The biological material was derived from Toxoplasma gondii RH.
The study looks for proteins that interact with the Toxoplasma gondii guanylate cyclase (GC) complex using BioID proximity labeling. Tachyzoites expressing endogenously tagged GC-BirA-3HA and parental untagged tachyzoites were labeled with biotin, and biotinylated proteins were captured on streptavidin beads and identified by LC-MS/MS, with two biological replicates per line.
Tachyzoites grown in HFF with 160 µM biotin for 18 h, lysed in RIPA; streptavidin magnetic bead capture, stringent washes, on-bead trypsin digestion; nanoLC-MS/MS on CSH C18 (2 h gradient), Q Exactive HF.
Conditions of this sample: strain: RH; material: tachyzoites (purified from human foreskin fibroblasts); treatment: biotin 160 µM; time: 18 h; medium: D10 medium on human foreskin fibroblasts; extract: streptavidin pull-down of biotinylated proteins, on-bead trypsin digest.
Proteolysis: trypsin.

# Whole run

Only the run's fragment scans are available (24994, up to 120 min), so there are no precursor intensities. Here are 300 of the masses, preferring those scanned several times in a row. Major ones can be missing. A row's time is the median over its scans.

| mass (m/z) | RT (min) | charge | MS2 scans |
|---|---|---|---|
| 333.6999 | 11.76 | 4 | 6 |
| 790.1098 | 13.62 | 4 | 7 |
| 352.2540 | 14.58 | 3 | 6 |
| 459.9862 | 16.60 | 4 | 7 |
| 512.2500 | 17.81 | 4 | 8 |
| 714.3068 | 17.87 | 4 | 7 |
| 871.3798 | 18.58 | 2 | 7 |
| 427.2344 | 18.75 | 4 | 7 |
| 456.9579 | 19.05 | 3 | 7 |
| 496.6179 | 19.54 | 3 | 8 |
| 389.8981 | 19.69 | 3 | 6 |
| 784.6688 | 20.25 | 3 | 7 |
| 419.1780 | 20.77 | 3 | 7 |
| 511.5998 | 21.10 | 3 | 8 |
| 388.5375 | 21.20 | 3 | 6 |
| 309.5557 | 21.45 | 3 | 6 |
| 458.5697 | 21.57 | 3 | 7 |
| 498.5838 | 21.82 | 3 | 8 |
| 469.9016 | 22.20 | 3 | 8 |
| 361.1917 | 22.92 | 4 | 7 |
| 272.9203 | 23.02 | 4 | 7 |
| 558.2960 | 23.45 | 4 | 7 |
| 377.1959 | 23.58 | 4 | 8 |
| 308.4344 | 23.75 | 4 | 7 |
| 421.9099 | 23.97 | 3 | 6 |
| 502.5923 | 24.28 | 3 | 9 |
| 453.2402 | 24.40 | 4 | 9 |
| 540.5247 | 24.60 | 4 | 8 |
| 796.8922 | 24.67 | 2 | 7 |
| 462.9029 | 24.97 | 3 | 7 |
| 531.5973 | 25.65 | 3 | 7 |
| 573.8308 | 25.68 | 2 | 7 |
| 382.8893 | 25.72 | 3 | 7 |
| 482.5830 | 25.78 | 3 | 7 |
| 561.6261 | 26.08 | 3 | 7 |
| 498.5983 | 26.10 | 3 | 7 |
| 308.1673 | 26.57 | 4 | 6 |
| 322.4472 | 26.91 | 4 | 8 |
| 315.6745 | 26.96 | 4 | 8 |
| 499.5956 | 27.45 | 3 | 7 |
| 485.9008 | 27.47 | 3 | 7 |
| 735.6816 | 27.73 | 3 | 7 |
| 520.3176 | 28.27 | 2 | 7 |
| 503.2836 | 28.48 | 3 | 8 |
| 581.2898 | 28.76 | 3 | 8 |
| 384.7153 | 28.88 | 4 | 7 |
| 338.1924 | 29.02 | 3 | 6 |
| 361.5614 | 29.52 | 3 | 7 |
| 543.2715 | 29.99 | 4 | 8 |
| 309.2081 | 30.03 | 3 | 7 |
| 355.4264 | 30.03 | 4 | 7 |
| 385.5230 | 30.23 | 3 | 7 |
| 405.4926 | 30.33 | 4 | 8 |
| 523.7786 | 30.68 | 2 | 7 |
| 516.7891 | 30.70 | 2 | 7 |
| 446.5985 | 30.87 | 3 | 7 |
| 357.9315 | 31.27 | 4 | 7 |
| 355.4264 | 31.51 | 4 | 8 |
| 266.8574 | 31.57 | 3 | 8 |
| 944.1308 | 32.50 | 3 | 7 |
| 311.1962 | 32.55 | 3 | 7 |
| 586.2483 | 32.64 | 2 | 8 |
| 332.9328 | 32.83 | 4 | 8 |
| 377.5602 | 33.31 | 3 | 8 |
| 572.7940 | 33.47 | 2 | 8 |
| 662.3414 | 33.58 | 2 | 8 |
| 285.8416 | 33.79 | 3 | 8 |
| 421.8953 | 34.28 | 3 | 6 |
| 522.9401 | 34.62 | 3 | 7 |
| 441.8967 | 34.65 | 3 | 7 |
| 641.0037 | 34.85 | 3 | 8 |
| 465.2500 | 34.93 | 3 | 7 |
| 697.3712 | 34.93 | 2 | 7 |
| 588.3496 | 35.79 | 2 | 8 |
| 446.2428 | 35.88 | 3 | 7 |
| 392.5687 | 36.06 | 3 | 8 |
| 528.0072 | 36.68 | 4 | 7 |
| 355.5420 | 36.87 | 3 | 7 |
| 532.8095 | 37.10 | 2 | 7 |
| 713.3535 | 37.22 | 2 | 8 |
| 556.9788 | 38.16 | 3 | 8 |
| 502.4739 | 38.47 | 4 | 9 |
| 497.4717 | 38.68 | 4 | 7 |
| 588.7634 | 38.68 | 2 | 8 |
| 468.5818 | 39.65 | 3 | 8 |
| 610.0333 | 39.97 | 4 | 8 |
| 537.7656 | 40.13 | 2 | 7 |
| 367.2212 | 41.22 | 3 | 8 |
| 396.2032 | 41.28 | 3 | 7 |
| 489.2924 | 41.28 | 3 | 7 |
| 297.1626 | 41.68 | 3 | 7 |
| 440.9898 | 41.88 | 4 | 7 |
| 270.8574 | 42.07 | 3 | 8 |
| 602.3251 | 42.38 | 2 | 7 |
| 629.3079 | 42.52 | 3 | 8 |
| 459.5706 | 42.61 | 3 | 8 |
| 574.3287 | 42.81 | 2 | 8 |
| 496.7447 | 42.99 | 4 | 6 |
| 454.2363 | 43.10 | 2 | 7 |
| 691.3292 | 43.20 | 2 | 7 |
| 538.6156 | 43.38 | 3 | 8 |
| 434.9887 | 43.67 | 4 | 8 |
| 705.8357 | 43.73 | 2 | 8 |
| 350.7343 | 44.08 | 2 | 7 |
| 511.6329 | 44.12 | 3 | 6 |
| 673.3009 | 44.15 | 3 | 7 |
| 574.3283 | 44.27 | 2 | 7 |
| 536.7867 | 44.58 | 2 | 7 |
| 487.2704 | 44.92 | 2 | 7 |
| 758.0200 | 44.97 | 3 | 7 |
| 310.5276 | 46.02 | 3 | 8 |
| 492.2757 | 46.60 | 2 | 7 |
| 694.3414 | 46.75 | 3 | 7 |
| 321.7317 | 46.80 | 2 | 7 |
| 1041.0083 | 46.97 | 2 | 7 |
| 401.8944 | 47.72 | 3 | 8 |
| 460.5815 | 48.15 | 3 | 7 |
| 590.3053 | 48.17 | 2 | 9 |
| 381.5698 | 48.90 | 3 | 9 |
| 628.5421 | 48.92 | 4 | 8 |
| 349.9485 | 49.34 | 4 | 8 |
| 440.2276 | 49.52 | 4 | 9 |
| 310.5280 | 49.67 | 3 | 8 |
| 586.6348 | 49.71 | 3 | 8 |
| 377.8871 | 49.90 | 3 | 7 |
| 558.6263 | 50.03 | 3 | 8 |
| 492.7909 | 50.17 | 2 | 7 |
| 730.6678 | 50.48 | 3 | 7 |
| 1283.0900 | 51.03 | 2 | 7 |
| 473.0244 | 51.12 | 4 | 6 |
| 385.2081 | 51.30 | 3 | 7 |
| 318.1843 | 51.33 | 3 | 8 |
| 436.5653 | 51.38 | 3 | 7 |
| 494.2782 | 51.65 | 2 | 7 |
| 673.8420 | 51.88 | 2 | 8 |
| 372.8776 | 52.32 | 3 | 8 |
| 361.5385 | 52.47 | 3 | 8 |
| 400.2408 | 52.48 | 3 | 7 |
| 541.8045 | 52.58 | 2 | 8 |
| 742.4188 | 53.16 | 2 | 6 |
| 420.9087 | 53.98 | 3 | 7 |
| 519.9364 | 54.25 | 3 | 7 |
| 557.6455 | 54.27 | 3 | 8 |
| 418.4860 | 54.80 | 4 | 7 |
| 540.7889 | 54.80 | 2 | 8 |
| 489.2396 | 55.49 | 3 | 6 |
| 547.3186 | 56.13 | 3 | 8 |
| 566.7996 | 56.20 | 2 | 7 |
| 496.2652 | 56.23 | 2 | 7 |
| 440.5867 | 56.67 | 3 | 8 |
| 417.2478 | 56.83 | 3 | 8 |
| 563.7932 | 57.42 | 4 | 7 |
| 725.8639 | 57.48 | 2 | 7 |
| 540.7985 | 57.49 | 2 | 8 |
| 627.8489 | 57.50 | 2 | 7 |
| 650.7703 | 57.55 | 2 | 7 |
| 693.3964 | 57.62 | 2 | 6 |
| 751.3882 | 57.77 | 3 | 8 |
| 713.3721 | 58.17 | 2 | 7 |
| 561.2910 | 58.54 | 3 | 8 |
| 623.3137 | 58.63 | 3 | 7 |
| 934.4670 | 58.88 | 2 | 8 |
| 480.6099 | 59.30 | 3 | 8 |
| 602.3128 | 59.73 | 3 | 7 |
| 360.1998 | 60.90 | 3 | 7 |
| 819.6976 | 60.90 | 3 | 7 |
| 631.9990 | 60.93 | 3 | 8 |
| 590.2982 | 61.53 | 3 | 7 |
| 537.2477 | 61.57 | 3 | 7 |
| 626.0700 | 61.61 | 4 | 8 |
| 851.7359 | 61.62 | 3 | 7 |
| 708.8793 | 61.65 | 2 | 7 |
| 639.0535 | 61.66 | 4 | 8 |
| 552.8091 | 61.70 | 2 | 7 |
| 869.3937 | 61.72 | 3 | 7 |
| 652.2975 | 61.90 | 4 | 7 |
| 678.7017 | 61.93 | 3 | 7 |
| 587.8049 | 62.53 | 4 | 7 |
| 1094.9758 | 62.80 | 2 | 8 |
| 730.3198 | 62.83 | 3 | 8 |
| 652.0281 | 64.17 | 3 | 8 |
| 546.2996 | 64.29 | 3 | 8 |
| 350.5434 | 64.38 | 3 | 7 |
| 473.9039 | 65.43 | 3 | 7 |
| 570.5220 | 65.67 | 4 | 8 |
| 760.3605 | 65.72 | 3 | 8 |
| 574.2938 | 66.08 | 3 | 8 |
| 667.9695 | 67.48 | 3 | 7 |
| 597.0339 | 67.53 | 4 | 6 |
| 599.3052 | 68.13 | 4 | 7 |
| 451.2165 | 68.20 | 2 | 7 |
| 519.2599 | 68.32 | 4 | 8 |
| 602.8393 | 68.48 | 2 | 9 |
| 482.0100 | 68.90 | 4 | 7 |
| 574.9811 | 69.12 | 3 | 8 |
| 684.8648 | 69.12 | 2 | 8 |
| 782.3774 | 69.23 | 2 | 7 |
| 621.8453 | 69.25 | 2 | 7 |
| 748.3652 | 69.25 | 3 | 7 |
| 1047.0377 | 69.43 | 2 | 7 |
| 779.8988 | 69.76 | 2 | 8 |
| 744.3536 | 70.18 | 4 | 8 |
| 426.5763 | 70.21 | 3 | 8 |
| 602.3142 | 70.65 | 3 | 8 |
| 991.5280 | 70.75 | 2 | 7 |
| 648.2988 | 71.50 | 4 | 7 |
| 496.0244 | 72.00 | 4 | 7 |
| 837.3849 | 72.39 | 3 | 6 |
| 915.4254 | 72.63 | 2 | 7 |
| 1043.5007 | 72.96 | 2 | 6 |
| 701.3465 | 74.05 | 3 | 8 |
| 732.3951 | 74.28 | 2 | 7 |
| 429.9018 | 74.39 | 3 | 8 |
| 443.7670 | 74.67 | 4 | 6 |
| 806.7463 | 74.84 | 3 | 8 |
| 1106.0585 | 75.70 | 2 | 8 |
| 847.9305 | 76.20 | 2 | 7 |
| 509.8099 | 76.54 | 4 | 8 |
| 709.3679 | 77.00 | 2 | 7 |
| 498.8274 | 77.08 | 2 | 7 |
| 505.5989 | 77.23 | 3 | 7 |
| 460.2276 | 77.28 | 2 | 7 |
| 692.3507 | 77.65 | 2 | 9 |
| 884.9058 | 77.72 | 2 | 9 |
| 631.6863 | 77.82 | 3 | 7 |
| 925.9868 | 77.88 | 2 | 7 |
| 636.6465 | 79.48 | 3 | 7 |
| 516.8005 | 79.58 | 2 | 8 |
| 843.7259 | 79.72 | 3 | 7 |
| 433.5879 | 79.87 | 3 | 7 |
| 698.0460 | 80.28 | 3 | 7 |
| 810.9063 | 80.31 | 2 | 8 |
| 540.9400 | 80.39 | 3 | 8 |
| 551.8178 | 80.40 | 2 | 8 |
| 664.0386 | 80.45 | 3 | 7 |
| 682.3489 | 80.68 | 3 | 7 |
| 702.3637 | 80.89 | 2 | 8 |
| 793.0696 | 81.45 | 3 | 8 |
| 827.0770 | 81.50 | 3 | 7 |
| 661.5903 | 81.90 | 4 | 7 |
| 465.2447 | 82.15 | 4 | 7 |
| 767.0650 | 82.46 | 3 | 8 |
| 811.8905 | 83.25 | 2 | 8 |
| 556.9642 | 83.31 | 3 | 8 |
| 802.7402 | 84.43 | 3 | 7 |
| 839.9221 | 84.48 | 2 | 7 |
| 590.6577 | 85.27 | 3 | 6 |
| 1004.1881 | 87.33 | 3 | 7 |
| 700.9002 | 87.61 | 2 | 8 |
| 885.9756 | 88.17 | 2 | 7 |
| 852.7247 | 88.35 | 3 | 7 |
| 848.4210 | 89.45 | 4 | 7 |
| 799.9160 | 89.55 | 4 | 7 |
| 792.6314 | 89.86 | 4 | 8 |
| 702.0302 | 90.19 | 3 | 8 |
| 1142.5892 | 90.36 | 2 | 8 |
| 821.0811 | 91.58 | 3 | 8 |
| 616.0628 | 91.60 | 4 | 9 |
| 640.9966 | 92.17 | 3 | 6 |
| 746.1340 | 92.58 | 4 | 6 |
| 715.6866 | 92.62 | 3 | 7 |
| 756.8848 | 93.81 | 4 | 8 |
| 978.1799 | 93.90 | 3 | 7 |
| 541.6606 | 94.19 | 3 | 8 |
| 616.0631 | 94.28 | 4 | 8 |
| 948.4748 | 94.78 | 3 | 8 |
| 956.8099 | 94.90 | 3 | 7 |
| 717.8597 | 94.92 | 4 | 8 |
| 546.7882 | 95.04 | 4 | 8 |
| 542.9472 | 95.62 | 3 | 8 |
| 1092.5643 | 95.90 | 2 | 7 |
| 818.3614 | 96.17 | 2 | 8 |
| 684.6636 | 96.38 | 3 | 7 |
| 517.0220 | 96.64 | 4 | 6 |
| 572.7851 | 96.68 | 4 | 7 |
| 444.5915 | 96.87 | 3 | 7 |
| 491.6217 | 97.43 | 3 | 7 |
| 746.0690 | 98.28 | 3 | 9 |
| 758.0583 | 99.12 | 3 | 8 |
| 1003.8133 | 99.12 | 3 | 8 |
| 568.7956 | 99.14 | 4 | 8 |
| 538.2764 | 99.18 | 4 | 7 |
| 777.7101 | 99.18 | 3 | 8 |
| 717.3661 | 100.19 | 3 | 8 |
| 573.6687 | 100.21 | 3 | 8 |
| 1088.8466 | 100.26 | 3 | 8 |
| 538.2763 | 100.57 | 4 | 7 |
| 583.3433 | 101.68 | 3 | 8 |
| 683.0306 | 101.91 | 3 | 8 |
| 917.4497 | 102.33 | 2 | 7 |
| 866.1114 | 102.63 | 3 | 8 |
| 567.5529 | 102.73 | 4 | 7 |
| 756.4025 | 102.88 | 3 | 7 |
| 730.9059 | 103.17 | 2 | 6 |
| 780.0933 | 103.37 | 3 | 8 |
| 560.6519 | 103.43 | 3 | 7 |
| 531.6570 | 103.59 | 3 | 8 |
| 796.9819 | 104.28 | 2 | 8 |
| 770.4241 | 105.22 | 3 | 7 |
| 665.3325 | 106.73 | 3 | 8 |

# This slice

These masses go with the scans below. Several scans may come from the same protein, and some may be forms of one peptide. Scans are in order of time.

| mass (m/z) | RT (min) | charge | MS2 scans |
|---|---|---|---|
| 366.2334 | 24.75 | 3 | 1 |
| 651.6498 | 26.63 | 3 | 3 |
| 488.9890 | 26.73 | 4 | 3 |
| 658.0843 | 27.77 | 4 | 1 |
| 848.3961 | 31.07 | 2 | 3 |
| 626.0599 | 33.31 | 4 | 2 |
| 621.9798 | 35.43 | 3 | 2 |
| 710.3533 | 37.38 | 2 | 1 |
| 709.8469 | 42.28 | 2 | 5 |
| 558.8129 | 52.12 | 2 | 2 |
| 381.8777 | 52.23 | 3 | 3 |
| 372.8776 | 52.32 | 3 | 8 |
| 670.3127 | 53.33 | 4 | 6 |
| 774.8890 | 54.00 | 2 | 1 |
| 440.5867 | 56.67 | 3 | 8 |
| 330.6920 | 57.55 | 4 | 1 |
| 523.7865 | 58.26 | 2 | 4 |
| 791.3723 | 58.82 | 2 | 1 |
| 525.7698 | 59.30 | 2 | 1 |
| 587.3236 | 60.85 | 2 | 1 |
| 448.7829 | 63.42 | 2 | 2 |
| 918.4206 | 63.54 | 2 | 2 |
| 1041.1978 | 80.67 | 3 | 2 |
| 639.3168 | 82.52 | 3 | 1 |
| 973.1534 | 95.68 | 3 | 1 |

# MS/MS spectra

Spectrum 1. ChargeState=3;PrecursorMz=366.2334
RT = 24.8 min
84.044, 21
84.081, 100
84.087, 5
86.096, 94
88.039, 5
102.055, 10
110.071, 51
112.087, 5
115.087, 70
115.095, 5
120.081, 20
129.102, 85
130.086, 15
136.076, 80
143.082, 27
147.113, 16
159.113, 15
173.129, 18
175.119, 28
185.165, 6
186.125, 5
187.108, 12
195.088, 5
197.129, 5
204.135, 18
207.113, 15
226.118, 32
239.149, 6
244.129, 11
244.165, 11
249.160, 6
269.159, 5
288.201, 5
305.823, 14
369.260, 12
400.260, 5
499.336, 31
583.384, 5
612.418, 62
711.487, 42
Fragment assignments: K-NH3 immonium = 84.081, L/I immonium = 86.096, y1-H2O = 129.102, a2 = 115.087, y5 = 612.418, y6 = 711.487, internal GSV-H2O = 226.118, y4 = 499.336, b2 = 143.082, y1 = 147.113, y1-NH3 = 130.086, internal LVR = 369.260, internal GSV = 244.129, y2 = 244.165, R-NH3 immonium = 112.087
Proposed sequence: AAGSVVLVRPK
Match confidence: 99%
Lower-ranked matches: none found
Source protein: Uncharacterized protein (BN1205_100740, B9PJ63)

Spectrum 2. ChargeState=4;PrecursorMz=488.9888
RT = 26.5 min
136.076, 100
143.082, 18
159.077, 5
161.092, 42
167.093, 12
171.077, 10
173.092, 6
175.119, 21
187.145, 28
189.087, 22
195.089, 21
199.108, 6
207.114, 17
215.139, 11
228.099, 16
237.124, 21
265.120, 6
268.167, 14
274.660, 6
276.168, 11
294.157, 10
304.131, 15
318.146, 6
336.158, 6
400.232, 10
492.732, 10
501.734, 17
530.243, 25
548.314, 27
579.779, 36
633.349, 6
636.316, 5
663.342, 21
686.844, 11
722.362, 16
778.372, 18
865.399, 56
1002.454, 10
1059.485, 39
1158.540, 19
Fragment assignments: Y immonium = 136.076, y8 = 865.399, a2 = 161.092, y10 = 1059.485, y11^2+ = 579.779, internal TI-CO = 187.145, y5 = 548.314, y10^2+ = 530.243, b2 = 189.087, y1 = 175.119, y6 = 663.342, internal TY-CO = 237.124, internal GH = 195.089, y11 = 1158.540, y7 = 778.372, y9^2+ = 501.734, b3-H2O = 228.099, y14^2+ = 722.362, internal GH-CO = 167.093, internal TI = 215.139, y2 = 276.168, y13^2+ = 686.844, b2-H2O = 171.077, y9 = 1002.454, internal VGH = 294.157, y9-H2O^2+ = 492.732, internal TYA = 336.158, internal TYA-H2O = 318.146, internal TY = 265.120, internal AT = 173.092, y5^2+ = 274.660, y12^2+ = 636.316, internal GT = 159.077
Proposed sequence: TSGTYATIVGHSDDGSKTR
Match confidence: 99%
Lower-ranked matches: none found
Source protein: 60S ribosomal protein L8, putative (BN1205_045200, B9PU56)

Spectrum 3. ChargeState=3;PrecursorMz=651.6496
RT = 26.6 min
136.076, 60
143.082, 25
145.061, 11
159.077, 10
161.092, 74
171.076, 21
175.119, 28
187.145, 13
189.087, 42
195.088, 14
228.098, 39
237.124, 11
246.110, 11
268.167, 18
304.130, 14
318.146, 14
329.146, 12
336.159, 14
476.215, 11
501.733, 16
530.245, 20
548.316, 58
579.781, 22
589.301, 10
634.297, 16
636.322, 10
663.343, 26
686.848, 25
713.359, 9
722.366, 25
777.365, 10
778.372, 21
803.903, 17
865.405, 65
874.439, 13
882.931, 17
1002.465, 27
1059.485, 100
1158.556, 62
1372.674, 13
Same neutral mass as scan 2, in a different charge state and at about the same time. The peaks in common include that scan's y9^2+, y10, y10^2+, y11, y11^2+, y12^2+, y13^2+ and y14^2+.
Fragment assignments: y10 = 1059.485, a2 = 161.092, y8 = 865.405, y11 = 1158.556, Y immonium = 136.076, y5 = 548.316, b2 = 189.087, b3-H2O = 228.098, y1 = 175.119, y9 = 1002.465, y6 = 663.343, y13^2+ = 686.848, y14^2+ = 722.366, y11^2+ = 579.781, y7 = 778.372, b2-H2O = 171.076, y10^2+ = 530.245, y15^2+ = 803.903, y17^2+ = 882.931, y9^2+ = 501.733, internal TYA = 336.159, internal GH = 195.088, internal TYA-H2O = 318.146, y13 = 1372.674, b4-H2O = 329.146, b3 = 246.110, internal SG = 145.061, internal GT = 159.077, y12^2+ = 636.322, y14-H2O^2+ = 713.359
Proposed sequence: TSGTYATIVGHSDDGSKTR
Match confidence: 99%
Lower-ranked matches: none found
Source protein: 60S ribosomal protein L8, putative (BN1205_045200, B9PU56)

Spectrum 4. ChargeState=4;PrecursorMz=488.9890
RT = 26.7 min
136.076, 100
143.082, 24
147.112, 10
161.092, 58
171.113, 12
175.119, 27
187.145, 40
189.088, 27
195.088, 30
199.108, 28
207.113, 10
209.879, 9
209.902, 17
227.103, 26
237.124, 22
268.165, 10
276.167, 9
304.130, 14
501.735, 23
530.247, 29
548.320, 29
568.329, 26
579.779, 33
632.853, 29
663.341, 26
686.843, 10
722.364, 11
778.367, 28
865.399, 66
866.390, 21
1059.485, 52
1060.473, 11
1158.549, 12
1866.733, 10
The same neutral mass as scan 3, at another charge and at about the same time. Recurring here: that scan's y8, y9^2+, y10, y10^2+, y11, y11^2+, y13^2+ and y14^2+.
Fragment assignments: Y immonium = 136.076, y8 = 865.399, a2 = 161.092, y10 = 1059.485, y11^2+ = 579.779, internal GH = 195.088, y5 = 548.320, y10^2+ = 530.247, y7 = 778.367, y1 = 175.119, b2 = 189.088, y6 = 663.341, y9^2+ = 501.735, y11 = 1158.549, y14^2+ = 722.364, y13^2+ = 686.843, y2 = 276.167
Proposed sequence: TSGTYATIVGHSDDGSKTR
Match confidence: 99%
Lower-ranked matches: none found
Source protein: 60S ribosomal protein L8, putative (BN1205_045200, B9PU56)

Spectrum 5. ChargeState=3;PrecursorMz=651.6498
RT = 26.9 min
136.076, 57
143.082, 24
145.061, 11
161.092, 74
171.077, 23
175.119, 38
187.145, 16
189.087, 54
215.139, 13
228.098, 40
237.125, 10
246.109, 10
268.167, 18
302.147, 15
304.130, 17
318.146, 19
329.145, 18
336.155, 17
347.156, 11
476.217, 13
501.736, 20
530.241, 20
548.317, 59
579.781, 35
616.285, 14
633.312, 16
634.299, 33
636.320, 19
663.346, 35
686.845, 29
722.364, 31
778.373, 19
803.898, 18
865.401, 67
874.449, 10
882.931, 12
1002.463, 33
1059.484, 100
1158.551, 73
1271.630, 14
Same precursor as scan 3 and at about the same time. Recurring here: that scan's y10^2+, y11, y11^2+, y12^2+, y13^2+, y14^2+, y15^2+ and y17^2+.
Fragment assignments: y10 = 1059.484, a2 = 161.092, y11 = 1158.551, y8 = 865.401, y5 = 548.317, Y immonium = 136.076, b2 = 189.087, b3-H2O = 228.098, y1 = 175.119, y11^2+ = 579.781, y6 = 663.346, y9 = 1002.463, y14^2+ = 722.364, y13^2+ = 686.845, b2-H2O = 171.077, y9^2+ = 501.736, y10^2+ = 530.241, y7 = 778.373, internal TYA-H2O = 318.146, y12^2+ = 636.320, b4-H2O = 329.145, y15^2+ = 803.898, internal TYA = 336.155, internal TI-CO = 187.145, y12 = 1271.630, internal TI = 215.139, y17^2+ = 882.931, internal SG = 145.061, b4 = 347.156, b3 = 246.109
Proposed sequence: TSGTYATIVGHSDDGSKTR
Match confidence: 99%
Lower-ranked matches: none found
Source protein: 60S ribosomal protein L8, putative (BN1205_045200, B9PU56)

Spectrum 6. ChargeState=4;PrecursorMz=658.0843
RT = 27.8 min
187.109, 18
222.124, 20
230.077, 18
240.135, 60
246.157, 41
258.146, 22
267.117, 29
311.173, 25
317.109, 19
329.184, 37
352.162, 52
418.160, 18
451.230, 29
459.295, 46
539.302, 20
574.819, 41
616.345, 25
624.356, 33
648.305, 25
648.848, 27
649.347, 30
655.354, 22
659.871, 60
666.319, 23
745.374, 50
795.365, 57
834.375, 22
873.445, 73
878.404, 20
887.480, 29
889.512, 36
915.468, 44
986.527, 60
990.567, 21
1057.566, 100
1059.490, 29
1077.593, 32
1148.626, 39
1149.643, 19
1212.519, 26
Fragment assignments: y14^2+ = 659.871, internal VAS-H2O = 240.135, b8 = 795.365, b3 = 352.162, y4 = 459.295, y12^2+ = 574.819, y12 = 1148.626, internal AVAS = 329.184, y9 = 889.512, y13^2+ = 624.356, y11 = 1077.593, b4 = 451.230, b12 = 1212.519, b7-H2O = 648.305, b7 = 666.319, internal VAS = 258.146, y10 = 990.567, b9-H2O = 878.404, y11^2+ = 539.302, internal SND = 317.109, a2 = 187.109, internal TSND = 418.160, internal ND = 230.077
Proposed sequence: DVHVGSAETSNDVAVASTGSGTKPSKK
Match confidence: 90%
Lower-ranked matches: none found
Source protein: Uncharacterized protein (BN1205_100740, B9PJ63)
Looks chimeric with: RPGLSGSPYPQSQNGSGER, 3+, precursor 658.65. Ions: b7 = 655.354, y8 = 834.375, b9 = 915.468, y10 = 1059.490

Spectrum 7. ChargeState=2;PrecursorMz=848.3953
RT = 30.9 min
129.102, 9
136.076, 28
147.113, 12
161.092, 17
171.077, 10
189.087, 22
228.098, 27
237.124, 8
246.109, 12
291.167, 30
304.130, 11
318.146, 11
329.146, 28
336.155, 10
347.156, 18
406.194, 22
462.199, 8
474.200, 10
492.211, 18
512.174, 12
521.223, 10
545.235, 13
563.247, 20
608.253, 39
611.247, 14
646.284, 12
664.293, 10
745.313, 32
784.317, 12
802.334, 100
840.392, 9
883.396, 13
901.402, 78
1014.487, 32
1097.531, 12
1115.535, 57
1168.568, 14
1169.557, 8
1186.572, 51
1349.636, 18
Against scan 2, this peptide measures about 257.15 Da lighter. Shared peaks include scan 2's b2. Shifted by that mass: that scan's y5 to 291.167 (y3 here), y6 to 406.194 (y4 here), y7 to 521.223 (y5 here), y8 to 608.253 (y6 here), y9 to 745.313 (y7 here).
Fragment assignments: y8 = 802.334, y9 = 901.402, y11 = 1115.535, y12 = 1186.572, y6 = 608.253, y7 = 745.313, y10 = 1014.487, y3 = 291.167, Y immonium = 136.076, b4-H2O = 329.146, b3-H2O = 228.098, y4 = 406.194, b2 = 189.087, b6-H2O = 563.247, y13 = 1349.636, b4 = 347.156, b5-H2O = 492.211, a2 = 161.092, y12-H2O = 1168.568, y9-H2O = 883.396, b3 = 246.109, y8-H2O = 784.317, y11-H2O = 1097.531, y1 = 147.113, internal TYA-H2O = 318.146, y5 = 521.223, b2-H2O = 171.077, internal TYA = 336.155, b7-H2O = 664.293, y1-H2O = 129.102
Proposed sequence: TSGTYATIVGHSDDGSK
Match confidence: 99%
Lower-ranked matches: none found
Source protein: 60S ribosomal protein L8, putative (BN1205_045200, B9PU56)

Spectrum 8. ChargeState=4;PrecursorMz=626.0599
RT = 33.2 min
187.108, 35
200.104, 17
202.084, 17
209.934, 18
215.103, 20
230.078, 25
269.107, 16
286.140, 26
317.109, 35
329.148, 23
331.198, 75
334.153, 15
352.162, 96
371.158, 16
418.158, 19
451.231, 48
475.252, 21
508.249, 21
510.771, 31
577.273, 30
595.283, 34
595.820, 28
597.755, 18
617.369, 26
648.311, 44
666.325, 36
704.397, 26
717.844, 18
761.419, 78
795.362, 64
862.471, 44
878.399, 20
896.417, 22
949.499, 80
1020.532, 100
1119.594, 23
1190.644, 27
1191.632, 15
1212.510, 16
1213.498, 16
Against scan 6, the neutral mass is about 128.10 Da lighter. Recurring here: that scan's b3, b4, b7, b8 and b12. Shifted by that mass, divided by the ion's charge: scan 6's y4 to 331.198 (y3 here), y9 to 761.419 (y8 here), y10 to 862.471 (y9 here), y11 to 949.499 (y10 here), y11^2+ to 475.252 (y10^2+ here).
Fragment assignments: y11 = 1020.532, b3 = 352.162, y10 = 949.499, y8 = 761.419, y3 = 331.198, b8 = 795.362, b4 = 451.231, y9 = 862.471, b7-H2O = 648.311, b7 = 666.325, a2 = 187.108, internal SND = 317.109, b6 = 595.283, y11^2+ = 510.771, b6-H2O = 577.273, y13^2+ = 595.820, y13 = 1190.644, internal DVA = 286.140, y6 = 617.369, y7 = 704.397, internal ND = 230.078, y12 = 1119.594, internal NDV = 329.148, b9 = 896.417, b5 = 508.249, y10^2+ = 475.252, b2 = 215.103, b9-H2O = 878.399, internal TSND = 418.158, b12-H2O^2+ = 597.755, internal SN = 202.084, b12 = 1212.510, b3-H2O = 334.153
Proposed sequence: DVHVGSAETSNDVAVASTGSGTKPSK
Match confidence: 99%
Lower-ranked matches: none found
Source protein: Uncharacterized protein (BN1205_100740, B9PJ63)

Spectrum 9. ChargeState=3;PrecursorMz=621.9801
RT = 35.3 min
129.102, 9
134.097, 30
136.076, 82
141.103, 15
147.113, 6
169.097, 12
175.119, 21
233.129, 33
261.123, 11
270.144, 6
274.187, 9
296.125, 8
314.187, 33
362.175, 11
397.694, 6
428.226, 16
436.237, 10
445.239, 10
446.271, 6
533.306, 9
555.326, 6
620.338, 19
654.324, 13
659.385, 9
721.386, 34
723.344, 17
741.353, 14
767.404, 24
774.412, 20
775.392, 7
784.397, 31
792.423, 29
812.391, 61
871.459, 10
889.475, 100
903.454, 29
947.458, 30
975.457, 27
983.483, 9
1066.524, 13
Fragment assignments: y9 = 889.475, Y immonium = 136.076, b8 = 812.391, y7 = 721.386, internal YP-CO = 233.129, a8 = 784.397, a9 = 947.458, y8 = 792.423, b9 = 975.457, y1 = 175.119, y8-H2O = 774.412, y6 = 620.338, b7-H2O = 723.344, b4 = 428.226, internal PA-CO = 141.103, b7 = 741.353, b6 = 654.324, internal PA = 169.097, b7-H2O^2+ = 362.175, internal YP = 261.123, y9^2+ = 445.239, y9-H2O^2+ = 436.237, y9-H2O = 871.459, y5 = 533.306, y8-NH3 = 775.392, internal PAT = 270.144, b8-H2O^2+ = 397.694, y4 = 446.271
Proposed sequence: RSPSPESAYPATSSASLR
Match confidence: 99%
Lower-ranked matches: none found
Source protein: non-specific serine/threonine protein kinase (TGRH88_068290, A0A7J6K2G1)

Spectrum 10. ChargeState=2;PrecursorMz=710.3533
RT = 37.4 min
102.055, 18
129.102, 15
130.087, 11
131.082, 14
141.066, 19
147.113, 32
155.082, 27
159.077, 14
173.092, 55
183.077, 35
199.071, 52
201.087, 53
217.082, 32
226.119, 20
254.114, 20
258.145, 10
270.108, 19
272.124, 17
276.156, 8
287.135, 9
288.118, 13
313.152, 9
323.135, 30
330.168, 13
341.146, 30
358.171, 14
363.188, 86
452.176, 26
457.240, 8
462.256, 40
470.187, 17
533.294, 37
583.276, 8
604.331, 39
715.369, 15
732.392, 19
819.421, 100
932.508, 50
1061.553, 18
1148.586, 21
Fragment assignments: y8 = 819.421, y3 = 363.188, a2 = 173.092, b2 = 201.087, internal SE-H2O = 199.071, y9 = 932.508, y4 = 462.256, y6 = 604.331, y5 = 533.294, b2-H2O = 183.077, y1 = 147.113, internal SE = 217.082, b4-H2O = 341.146, y11 = 1148.586, b3-H2O = 254.114, internal ASE-H2O = 270.108, y7 = 732.392, internal AS-H2O = 141.066, y10 = 1061.553, a1 = 102.055, b5-H2O = 470.187, b3 = 272.124, y1-H2O = 129.102, y7-NH3 = 715.369, internal SQAA = 358.171, internal AS = 159.077, internal AS-CO = 131.082, internal ASE = 288.118, internal SEL = 330.168, y1-NH3 = 130.087, y2-H2O = 258.145, internal SQA = 287.135, y2 = 276.156, b6-H2O = 583.276
Proposed sequence: EAASELSQAAVSEK
Match confidence: 99%
Lower-ranked matches: none found
Source protein: Nucleolar protein 56 (BN1205_004330, B9PPQ9)

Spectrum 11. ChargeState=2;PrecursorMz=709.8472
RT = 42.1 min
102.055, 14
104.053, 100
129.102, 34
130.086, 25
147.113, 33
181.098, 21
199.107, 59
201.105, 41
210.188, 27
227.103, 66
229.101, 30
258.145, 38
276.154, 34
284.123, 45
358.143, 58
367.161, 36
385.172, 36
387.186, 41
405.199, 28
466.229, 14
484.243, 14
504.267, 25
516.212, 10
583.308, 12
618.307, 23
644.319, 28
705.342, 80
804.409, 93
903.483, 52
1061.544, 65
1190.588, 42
Fragment assignments: M immonium = 104.053, y7 = 804.409, y6 = 705.342, internal PE = 227.103, y10 = 1061.544, internal PE-CO = 199.107, b3 = 358.143, y8 = 903.483, internal PEG = 284.123, y11 = 1190.588, a2 = 201.105, y3-H2O = 387.186, y2-H2O = 258.145, internal PEGT = 385.172, y1-H2O = 129.102, y2 = 276.154, y1 = 147.113, b2 = 229.101, y3 = 405.199, y12^2+ = 644.319, y1-NH3 = 130.086, y4 = 504.267, y5 = 618.307, internal PEGTV = 484.243, E immonium = 102.055, internal PEGTVV = 583.308, b5 = 516.212
Proposed sequence: MPEGTVVSNVEEK
Match confidence: 99%
Lower-ranked matches: none found
Source protein: 60S ribosomal protein L8, putative (BN1205_045200, B9PU56)

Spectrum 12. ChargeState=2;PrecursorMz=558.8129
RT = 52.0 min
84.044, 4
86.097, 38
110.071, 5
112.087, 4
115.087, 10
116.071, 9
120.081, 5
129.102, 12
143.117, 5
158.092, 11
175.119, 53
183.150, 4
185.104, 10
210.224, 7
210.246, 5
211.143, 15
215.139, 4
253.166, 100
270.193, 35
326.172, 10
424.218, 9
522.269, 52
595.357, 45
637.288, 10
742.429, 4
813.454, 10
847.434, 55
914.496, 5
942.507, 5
Fragment assignments: b2-NH3 = 253.166, y7 = 847.434, y1 = 175.119, y4 = 522.269, b5 = 595.357, L/I immonium = 86.097, b2 = 270.193, internal PL = 211.143, y1-NH3 = 158.092, internal PLD = 326.172, b7 = 813.454, y5 = 637.288, y7^2+ = 424.218, b8 = 942.507, F immonium = 120.081, b6 = 742.429, R-NH3 immonium = 112.087, internal PL-CO = 183.150, E-H2O immonium = 84.044
Proposed sequence: LRPLDFAER
Match confidence: 99%
Lower-ranked matches: none found
Source protein: 60S ribosomal protein L8, putative (BN1205_045200, B9PU56)

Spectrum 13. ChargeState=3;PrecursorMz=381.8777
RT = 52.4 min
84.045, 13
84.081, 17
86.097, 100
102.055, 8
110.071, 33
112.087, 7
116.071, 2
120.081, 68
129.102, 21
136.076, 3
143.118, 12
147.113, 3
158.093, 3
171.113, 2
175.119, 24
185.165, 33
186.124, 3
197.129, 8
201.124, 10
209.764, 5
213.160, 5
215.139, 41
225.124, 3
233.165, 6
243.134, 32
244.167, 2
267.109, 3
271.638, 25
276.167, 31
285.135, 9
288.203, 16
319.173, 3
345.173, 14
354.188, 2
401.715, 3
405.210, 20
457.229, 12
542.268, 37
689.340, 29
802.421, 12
Fragment assignments: L/I immonium = 86.097, F immonium = 120.081, internal LE-CO = 215.139, y4 = 542.268, H immonium = 110.071, a2 = 185.165, internal LE = 243.134, y2 = 276.167, y5 = 689.340, y4^2+ = 271.638, y1 = 175.119, y3 = 405.210, y5^2+ = 345.173, E-H2O immonium = 84.045, y6 = 802.421, y7-H2O^2+ = 457.229, internal FH = 285.135, E immonium = 102.055, R-NH3 immonium = 112.087, b2 = 213.160, y1-NH3 = 158.093, internal HE = 267.109, y6^2+ = 401.715, internal LE-H2O = 225.124
Proposed sequence: VLELFHETR
Match confidence: 99%
Lower-ranked matches: none found
Source protein: Exportin 7, putative (BN1205_053090, B9PYV2)

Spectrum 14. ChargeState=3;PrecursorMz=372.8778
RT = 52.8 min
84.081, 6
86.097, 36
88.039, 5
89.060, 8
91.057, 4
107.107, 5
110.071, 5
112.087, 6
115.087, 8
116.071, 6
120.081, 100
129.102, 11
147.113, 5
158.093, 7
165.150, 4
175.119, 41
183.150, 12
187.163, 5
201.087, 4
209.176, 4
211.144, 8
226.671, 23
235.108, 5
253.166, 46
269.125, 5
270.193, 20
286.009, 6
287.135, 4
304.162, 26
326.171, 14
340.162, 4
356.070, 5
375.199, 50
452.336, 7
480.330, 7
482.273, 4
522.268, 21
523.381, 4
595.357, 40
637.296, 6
The same neutral mass as scan 12, in a different charge state. Shared peaks include scan 12's b2, b5, y1, y4 and y5.
Fragment assignments: F immonium = 120.081, y3 = 375.199, b2-NH3 = 253.166, y1 = 175.119, b5 = 595.357, L/I immonium = 86.097, y2 = 304.162, y4 = 522.268, b2 = 270.193, internal PLD = 326.171, internal PL-CO = 183.150, internal PL = 211.144, y1-NH3 = 158.093, a4 = 452.336, b4 = 480.330, y5 = 637.296, R-NH3 immonium = 112.087, D immonium = 88.039, y2-NH3 = 287.135, internal AE = 201.087, internal RPLD = 482.273
Proposed sequence: LRPLDFAER
Match confidence: 99%
Lower-ranked matches: none found
Source protein: 60S ribosomal protein L8, putative (BN1205_045200, B9PU56)

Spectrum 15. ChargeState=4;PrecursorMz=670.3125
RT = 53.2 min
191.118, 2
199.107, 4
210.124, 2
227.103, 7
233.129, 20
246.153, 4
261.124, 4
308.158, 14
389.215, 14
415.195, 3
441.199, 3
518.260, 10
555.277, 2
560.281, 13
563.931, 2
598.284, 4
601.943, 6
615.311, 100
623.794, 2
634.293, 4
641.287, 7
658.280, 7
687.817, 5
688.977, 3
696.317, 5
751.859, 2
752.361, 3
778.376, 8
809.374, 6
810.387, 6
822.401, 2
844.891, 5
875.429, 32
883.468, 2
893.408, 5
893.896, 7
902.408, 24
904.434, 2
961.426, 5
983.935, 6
Fragment assignments: none
Proposed sequence: unidentified

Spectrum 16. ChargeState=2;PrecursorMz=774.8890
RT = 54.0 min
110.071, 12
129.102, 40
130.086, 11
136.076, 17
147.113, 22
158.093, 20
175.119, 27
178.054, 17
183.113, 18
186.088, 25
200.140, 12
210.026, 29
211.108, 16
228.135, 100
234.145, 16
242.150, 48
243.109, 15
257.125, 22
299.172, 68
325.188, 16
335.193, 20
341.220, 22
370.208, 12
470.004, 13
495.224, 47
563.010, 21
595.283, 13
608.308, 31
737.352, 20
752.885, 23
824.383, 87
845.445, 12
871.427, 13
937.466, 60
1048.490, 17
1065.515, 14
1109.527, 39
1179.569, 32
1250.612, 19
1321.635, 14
Fragment assignments: b2 = 228.135, y7 = 824.383, b3 = 299.172, y8 = 937.466, internal QL = 242.150, y4 = 495.224, y1-H2O = 129.102, y10 = 1179.569, y5 = 608.308, internal NA = 186.088, internal NAA = 257.125, y1 = 147.113, y3 = 335.193, internal NA-CO = 158.093, y6 = 737.352, y11 = 1250.612, y9-NH3 = 1048.490, y2 = 234.145, b2-NH3 = 211.108, internal NQ = 243.109, y12 = 1321.635, b6-NH3 = 595.283, b4 = 370.208, a2 = 200.140, y1-NH3 = 130.086
Proposed sequence: INAANQLSELC[Carbamidomethyl]TSK
Match confidence: 99%
Lower-ranked matches: none found
Source protein: Exportin 7, putative (BN1205_053090, B9PYV2)

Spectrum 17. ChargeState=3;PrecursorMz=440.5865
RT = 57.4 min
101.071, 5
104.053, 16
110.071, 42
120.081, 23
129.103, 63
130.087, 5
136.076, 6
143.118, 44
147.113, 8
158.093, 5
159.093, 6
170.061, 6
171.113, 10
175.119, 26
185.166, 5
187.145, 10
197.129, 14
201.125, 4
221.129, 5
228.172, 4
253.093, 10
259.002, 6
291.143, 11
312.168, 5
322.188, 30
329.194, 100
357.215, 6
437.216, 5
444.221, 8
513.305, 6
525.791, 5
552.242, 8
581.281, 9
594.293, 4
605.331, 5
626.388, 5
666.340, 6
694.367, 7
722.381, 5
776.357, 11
Fragment assignments: y3 = 329.194, a2 = 143.118, H immonium = 110.071, y1 = 175.119, y5^2+ = 291.143, b2 = 171.113, internal HD = 253.093, y5 = 581.281, y4 = 444.221, y6 = 694.367, internal KDI = 357.215, b5 = 513.305, b6 = 626.388, y9^2+ = 525.791, y3-NH3 = 312.168, y1-NH3 = 158.093, internal VK = 228.172
Proposed sequence: GLVKDILHDPGR
Match confidence: 70%
Lower-ranked matches: GIVKDIIHDPGR 30%
The I/L forms fit the peaks equally well.
Source protein: 60S ribosomal protein L8, putative (BN1205_045200, B9PU56)

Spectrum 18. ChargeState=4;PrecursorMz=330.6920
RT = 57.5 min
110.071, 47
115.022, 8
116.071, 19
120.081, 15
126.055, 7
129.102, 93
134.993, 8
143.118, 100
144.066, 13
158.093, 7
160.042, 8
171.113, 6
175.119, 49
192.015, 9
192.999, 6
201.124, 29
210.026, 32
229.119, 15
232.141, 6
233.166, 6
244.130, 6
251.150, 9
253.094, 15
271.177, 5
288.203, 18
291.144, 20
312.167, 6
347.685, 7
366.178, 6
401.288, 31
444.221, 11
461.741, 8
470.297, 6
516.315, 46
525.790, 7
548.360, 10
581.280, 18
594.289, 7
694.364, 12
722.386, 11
Fragment assignments: a2 = 143.118, y1 = 175.119, H immonium = 110.071, internal DI-CO = 201.124, y5^2+ = 291.144, y5 = 581.280, internal DI = 229.119, internal HD = 253.094, y6 = 694.364, y4 = 444.221, internal LH = 251.150, y8^2+ = 461.741, y6^2+ = 347.685, y9^2+ = 525.790, y1-NH3 = 158.093, internal LHD = 366.178, b2 = 171.113, y3-NH3 = 312.167, y2 = 232.141, internal KDIL = 470.297, internal KD = 244.130
Proposed sequence: GLVKDILHDPGR
Match confidence: 70%
Lower-ranked matches: GIVKDIIHDPGR 30%
The I/L forms fit the peaks equally well.
Source protein: 60S ribosomal protein L8, putative (BN1205_045200, B9PU56)

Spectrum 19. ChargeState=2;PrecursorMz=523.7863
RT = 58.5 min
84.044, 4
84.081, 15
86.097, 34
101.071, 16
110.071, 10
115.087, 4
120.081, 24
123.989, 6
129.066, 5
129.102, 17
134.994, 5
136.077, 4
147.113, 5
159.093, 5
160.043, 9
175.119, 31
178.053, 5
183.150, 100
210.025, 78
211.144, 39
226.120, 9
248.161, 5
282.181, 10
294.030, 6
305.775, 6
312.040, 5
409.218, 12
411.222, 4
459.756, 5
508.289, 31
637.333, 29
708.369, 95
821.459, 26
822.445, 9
Fragment assignments: internal PL-CO = 183.150, y6 = 708.369, internal PL = 211.144, L/I immonium = 86.097, y1 = 175.119, y4 = 508.289, y5 = 637.333, y7 = 821.459, F immonium = 120.081, a2 = 101.071, y3 = 409.218, internal APL = 282.181, b3 = 226.120, b2 = 129.066, y8^2+ = 459.756, E-H2O immonium = 84.044, internal PLAE = 411.222
Proposed sequence: GAPLAEVSFR
Match confidence: 99%
Lower-ranked matches: none found
Source protein: 60S ribosomal protein L8, putative (BN1205_045200, B9PU56)

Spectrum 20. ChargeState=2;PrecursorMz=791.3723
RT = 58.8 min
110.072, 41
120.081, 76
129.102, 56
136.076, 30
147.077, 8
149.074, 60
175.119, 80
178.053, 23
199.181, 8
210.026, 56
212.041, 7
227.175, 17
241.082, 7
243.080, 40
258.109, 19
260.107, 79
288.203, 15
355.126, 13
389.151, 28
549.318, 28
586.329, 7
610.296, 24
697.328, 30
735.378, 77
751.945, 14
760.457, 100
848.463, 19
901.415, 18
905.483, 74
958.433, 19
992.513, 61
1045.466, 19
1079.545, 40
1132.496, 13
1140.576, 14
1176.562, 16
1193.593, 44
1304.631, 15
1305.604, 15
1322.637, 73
Fragment assignments: y1 = 175.119, b2 = 260.107, y6 = 735.378, F immonium = 120.081, y8 = 905.483, y12 = 1322.637, y9 = 992.513, y11 = 1193.593, y10 = 1079.545, b2-NH3 = 243.080, y4 = 549.318, b3 = 389.151, internal QE = 258.109, y7 = 848.463, y11-NH3 = 1176.562, y2 = 288.203, y12-NH3 = 1305.604, y12-H2O = 1304.631
Proposed sequence: MQENSSGLGENFIR
Match confidence: 99%
Lower-ranked matches: none found
Source protein: Protein-serine/threonine kinase (TGVEG_318560, V4YN72)

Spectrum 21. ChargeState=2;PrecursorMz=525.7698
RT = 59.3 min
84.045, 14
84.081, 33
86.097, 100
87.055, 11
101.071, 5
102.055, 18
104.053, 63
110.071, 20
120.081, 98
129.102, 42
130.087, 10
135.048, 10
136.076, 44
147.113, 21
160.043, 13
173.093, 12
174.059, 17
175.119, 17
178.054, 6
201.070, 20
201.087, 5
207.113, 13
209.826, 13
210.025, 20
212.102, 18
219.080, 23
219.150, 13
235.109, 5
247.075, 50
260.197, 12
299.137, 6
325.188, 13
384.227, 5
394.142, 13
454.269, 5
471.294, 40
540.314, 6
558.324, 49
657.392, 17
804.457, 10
Fragment assignments: L/I immonium = 86.097, F immonium = 120.081, M immonium = 104.053, b2 = 247.075, y5 = 558.324, y1-H2O = 129.102, y4 = 471.294, K-NH3 immonium = 84.081, a2 = 219.080, y1 = 147.113, internal PN = 212.102, y6 = 657.392, b3 = 394.142, internal PNL = 325.188, y2 = 260.197, N immonium = 87.055, y1-NH3 = 130.087, y7 = 804.457, y5-H2O = 540.314, internal SPN = 299.137, y4-NH3 = 454.269
Proposed sequence: MDFVSPNLK
Match confidence: 99%
Lower-ranked matches: none found
Source protein: Nucleolar protein 56 (BN1205_004330, B9PPQ9)

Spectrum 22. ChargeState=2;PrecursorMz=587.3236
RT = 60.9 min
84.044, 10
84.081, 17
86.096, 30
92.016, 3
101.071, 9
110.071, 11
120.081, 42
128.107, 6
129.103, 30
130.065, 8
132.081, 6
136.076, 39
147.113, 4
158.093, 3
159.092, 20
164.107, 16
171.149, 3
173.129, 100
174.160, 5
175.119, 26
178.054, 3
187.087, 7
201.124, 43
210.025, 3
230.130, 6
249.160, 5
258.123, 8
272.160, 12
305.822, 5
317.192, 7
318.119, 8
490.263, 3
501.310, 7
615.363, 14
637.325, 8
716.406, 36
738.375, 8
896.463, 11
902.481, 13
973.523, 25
Fragment assignments: a2 = 173.129, b2 = 201.124, y7 = 716.406, L/I immonium = 86.096, y1 = 175.119, y9 = 973.523, W immonium = 159.092, y6 = 615.363, y8 = 902.481, b3 = 272.160, internal AW = 258.123, y5 = 501.310, y3 = 317.192, internal AW-CO = 230.130, y1-NH3 = 158.093
Proposed sequence: TVAWTNALAAR
Match confidence: 99%
Lower-ranked matches: none found
Source protein: Peptidase S15, putative (BN1205_071200, B9PQG3)

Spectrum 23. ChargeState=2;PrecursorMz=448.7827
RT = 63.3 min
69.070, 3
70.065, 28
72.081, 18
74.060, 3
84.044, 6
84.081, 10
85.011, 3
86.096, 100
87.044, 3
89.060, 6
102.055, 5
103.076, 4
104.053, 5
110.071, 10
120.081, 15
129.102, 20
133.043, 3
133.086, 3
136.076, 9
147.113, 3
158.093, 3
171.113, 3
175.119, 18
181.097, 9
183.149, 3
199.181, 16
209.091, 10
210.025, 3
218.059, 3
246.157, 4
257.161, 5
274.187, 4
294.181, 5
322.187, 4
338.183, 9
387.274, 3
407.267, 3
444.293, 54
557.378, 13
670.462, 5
Fragment assignments: L/I immonium = 86.096, y4 = 444.293, P immonium = 70.065, V immonium = 72.081, y1 = 175.119, y5 = 557.378, b2-H2O = 209.091, E-H2O immonium = 84.044, y2-NH3 = 257.161, y6 = 670.462, a1 = 102.055, y2 = 274.187, y1-NH3 = 158.093, y3 = 387.274, internal IG = 171.113
Proposed sequence: EPLIGLVR
Match confidence: 99%
Lower-ranked matches: none found
Source protein: Exportin 7, putative (BN1205_053090, B9PYV2)

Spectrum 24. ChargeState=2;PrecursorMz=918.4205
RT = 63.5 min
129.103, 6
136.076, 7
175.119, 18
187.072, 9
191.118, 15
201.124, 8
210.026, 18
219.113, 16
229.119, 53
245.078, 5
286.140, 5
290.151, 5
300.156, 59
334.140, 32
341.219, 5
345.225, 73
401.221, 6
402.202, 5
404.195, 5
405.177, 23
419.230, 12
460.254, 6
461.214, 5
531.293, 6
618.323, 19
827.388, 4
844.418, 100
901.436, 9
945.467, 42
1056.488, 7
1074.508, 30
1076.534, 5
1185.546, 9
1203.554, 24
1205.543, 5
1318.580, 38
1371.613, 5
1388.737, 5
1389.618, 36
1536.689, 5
Fragment assignments: y8 = 844.418, y3 = 345.225, b3 = 300.156, b2 = 229.119, y9 = 945.467, y12 = 1318.580, y13 = 1389.618, internal DAF = 334.140, y10 = 1074.508, y11 = 1203.554, internal DAFA = 405.177, y6 = 618.323, y1 = 175.119, internal AF = 219.113, internal AF-CO = 191.118, y11-H2O = 1185.546, internal DA = 187.072, a2 = 201.124, y4 = 460.254, y5 = 531.293, internal DGI = 286.140, y14 = 1536.689, internal DE = 245.078, internal AFA = 290.151, y13-H2O = 1371.613, y8-NH3 = 827.388
Proposed sequence: IDAFADEETPESADGIR
Match confidence: 99%
Lower-ranked matches: none found
Source protein: Nucleolar protein 56 (BN1205_004330, B9PPQ9)

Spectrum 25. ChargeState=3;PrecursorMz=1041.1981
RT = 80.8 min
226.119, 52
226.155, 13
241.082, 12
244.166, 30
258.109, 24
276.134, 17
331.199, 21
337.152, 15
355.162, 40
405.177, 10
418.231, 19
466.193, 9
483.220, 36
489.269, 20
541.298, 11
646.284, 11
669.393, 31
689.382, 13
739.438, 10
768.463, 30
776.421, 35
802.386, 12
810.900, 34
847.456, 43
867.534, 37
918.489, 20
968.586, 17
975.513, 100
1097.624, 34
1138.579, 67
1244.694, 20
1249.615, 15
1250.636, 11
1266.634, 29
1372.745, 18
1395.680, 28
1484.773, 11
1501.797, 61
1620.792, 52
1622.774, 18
Fragment assignments: y11 = 975.513, y12 = 1138.579, b14 = 1501.797, y16 = 1620.792, internal PQ = 226.119, y9 = 847.456, internal QEP = 355.162, b9 = 867.534, internal QEPQ = 483.220, y8 = 776.421, b11 = 1097.624, y16^2+ = 810.900, b7 = 669.393, b8 = 768.463, y2 = 244.166, y13 = 1266.634, y14 = 1395.680, internal QE = 258.109, y3 = 331.199, b12 = 1244.694, y5 = 489.269, y10 = 918.489, y4 = 418.231, b13 = 1372.745, b10 = 968.586, internal FQ = 276.134, internal QEP-H2O = 337.152, y13-NH3 = 1249.615, y7 = 689.382, b2 = 226.155, y16-NH3^2+ = 802.386, b14-NH3 = 1484.773, internal PSLSGV = 541.298, internal PQEQY = 646.284, internal EFQ = 405.177
Proposed sequence: KPSLSGVVVTEFQEPQEQYGAASSLASSPK
Match confidence: 99%
Lower-ranked matches: none found
Source protein: non-specific serine/threonine protein kinase (TGRH88_068290, A0A7J6K2G1)

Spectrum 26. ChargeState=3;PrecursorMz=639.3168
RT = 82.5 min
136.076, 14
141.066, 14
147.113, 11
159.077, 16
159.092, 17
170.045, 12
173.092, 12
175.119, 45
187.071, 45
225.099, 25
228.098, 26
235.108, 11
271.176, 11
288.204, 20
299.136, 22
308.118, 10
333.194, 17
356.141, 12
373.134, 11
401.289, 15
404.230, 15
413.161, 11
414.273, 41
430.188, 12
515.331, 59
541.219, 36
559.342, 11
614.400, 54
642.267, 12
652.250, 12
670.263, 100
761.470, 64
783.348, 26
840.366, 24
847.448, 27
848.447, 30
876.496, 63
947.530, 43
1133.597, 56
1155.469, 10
Fragment assignments: b6 = 670.263, y6 = 761.470, y7 = 876.496, y4 = 515.331, y10 = 1133.597, y5 = 614.400, internal GE = 187.071, y1 = 175.119, y8 = 947.530, b5 = 541.219, b7 = 783.348, b2 = 225.099, b8 = 840.366, y2 = 288.204, internal GE-CO = 159.077, y3 = 401.289, b6-H2O = 652.250, b3 = 356.141, a6 = 642.267, b4 = 413.161, internal GEAD = 373.134, y2-NH3 = 271.176, b11 = 1155.469
Proposed sequence: HSMGQEIGEADFVNIIR
Match confidence: 99%
Lower-ranked matches: none found
Source protein: Nucleolar protein 56 (BN1205_004330, B9PPQ9)

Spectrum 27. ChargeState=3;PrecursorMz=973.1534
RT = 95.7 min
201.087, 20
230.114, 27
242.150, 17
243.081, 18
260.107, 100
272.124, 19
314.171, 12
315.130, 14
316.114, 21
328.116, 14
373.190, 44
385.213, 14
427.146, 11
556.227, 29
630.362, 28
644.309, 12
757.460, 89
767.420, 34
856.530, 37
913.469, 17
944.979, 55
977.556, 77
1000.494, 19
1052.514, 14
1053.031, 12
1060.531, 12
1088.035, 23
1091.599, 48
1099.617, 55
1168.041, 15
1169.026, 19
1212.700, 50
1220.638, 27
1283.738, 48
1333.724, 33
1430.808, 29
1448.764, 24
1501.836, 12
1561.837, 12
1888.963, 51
Fragment assignments: b2 = 260.107, y8 = 977.556, y16^2+ = 944.979, y16 = 1888.963, y9 = 1091.599, b3 = 373.190, y6 = 767.420, y11 = 1333.724, internal PDDLD = 556.227, y5 = 630.362, y10 = 1220.638, y12 = 1448.764, y19^2+ = 1088.035, internal AE = 201.087, internal AEA = 272.124, y17-NH3^2+ = 1000.494, b2-NH3 = 243.081, internal QL = 242.150, internal PDD = 328.116, y18^2+ = 1052.514, y13 = 1561.837, internal LAE = 314.171, b6 = 644.309
Proposed sequence: MQLAEAVASQPDDLDLENPLHNEVLR
Match confidence: 99%
Lower-ranked matches: none found
Source protein: Exportin 7, putative (BN1205_053090, B9PYV2)

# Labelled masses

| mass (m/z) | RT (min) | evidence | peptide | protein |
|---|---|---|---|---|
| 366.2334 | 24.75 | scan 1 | AAGSVVLVRPK | Uncharacterized protein (B9PJ63) |
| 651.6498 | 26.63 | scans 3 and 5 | TSGTYATIVGHSDDGSKTR | 60S ribosomal protein L8, putative (B9PU56) |
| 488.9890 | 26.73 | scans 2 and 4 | TSGTYATIVGHSDDGSKTR | 60S ribosomal protein L8, putative (B9PU56) |
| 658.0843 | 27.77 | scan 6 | DVHVGSAETSNDVAVASTGSGTKPSKK | Uncharacterized protein (B9PJ63) |
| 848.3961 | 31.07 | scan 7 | TSGTYATIVGHSDDGSK | 60S ribosomal protein L8, putative (B9PU56) |
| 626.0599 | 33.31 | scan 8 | DVHVGSAETSNDVAVASTGSGTKPSK | Uncharacterized protein (B9PJ63) |
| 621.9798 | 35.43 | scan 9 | RSPSPESAYPATSSASLR | non-specific serine/threonine protein kinase (A0A7J6K2G1) |
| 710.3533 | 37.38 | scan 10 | EAASELSQAAVSEK | Nucleolar protein 56 (B9PPQ9) |
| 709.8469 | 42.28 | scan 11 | MPEGTVVSNVEEK | 60S ribosomal protein L8, putative (B9PU56) |
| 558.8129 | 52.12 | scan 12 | LRPLDFAER | 60S ribosomal protein L8, putative (B9PU56) |
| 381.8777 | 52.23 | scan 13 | VLELFHETR | Exportin 7, putative (B9PYV2) |
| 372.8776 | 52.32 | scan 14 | LRPLDFAER | 60S ribosomal protein L8, putative (B9PU56) |
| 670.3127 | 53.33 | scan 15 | unknown | - |
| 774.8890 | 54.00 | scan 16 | INAANQLSELC[Carbamidomethyl]TSK | Exportin 7, putative (B9PYV2) |
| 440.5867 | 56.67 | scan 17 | GLVKDILHDPGR (I or L uncertain) | 60S ribosomal protein L8, putative (B9PU56) |
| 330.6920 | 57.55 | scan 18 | GLVKDILHDPGR (I or L uncertain) | 60S ribosomal protein L8, putative (B9PU56) |
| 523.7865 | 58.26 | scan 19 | GAPLAEVSFR | 60S ribosomal protein L8, putative (B9PU56) |
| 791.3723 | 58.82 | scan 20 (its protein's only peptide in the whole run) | MQENSSGLGENFIR | Protein-serine/threonine kinase (V4YN72) (rests on one peptide) |
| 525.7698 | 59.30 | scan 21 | MDFVSPNLK | Nucleolar protein 56 (B9PPQ9) |
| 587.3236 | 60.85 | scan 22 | TVAWTNALAAR | Peptidase S15, putative (B9PQG3) |
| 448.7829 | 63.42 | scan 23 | EPLIGLVR | Exportin 7, putative (B9PYV2) |
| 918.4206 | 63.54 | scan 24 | IDAFADEETPESADGIR | Nucleolar protein 56 (B9PPQ9) |
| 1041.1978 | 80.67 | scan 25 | KPSLSGVVVTEFQEPQEQYGAASSLASSPK | non-specific serine/threonine protein kinase (A0A7J6K2G1) |
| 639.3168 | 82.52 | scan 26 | HSMGQEIGEADFVNIIR | Nucleolar protein 56 (B9PPQ9) |
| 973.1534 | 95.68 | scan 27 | MQLAEAVASQPDDLDLENPLHNEVLR | Exportin 7, putative (B9PYV2) |

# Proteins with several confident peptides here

- Scans 1, 6 and 8: 3 peptides of Uncharacterized protein (BN1205_100740, B9PJ63). These scans cover residues 33-43 and 85-111 of its 158 residues.
- Scans 2, 3, 4, 5, 7, 11, 12, 14, 17, 18 and 19: 6 peptides of 60S ribosomal protein L8, putative (BN1205_045200, B9PU56). These scans cover residues 29-37, 43-64, 107-119 and 129-147 of its 260 residues.
- Scans 9 and 25: 2 peptides of non-specific serine/threonine protein kinase (TGRH88_068290, A0A7J6K2G1). These scans cover residues 110-127 and 169-198 of its 707 residues.
- Scans 10, 21, 24 and 26: 4 peptides of Nucleolar protein 56 (BN1205_004330, B9PPQ9). These scans cover residues 268-284, 307-315, 402-418 and 452-465 of its 536 residues.
- Scans 13, 16, 23 and 27: 4 peptides of Exportin 7, putative (BN1205_053090, B9PYV2). These scans cover residues 388-401, 469-494, 516-524 and 793-800 of its 1147 residues.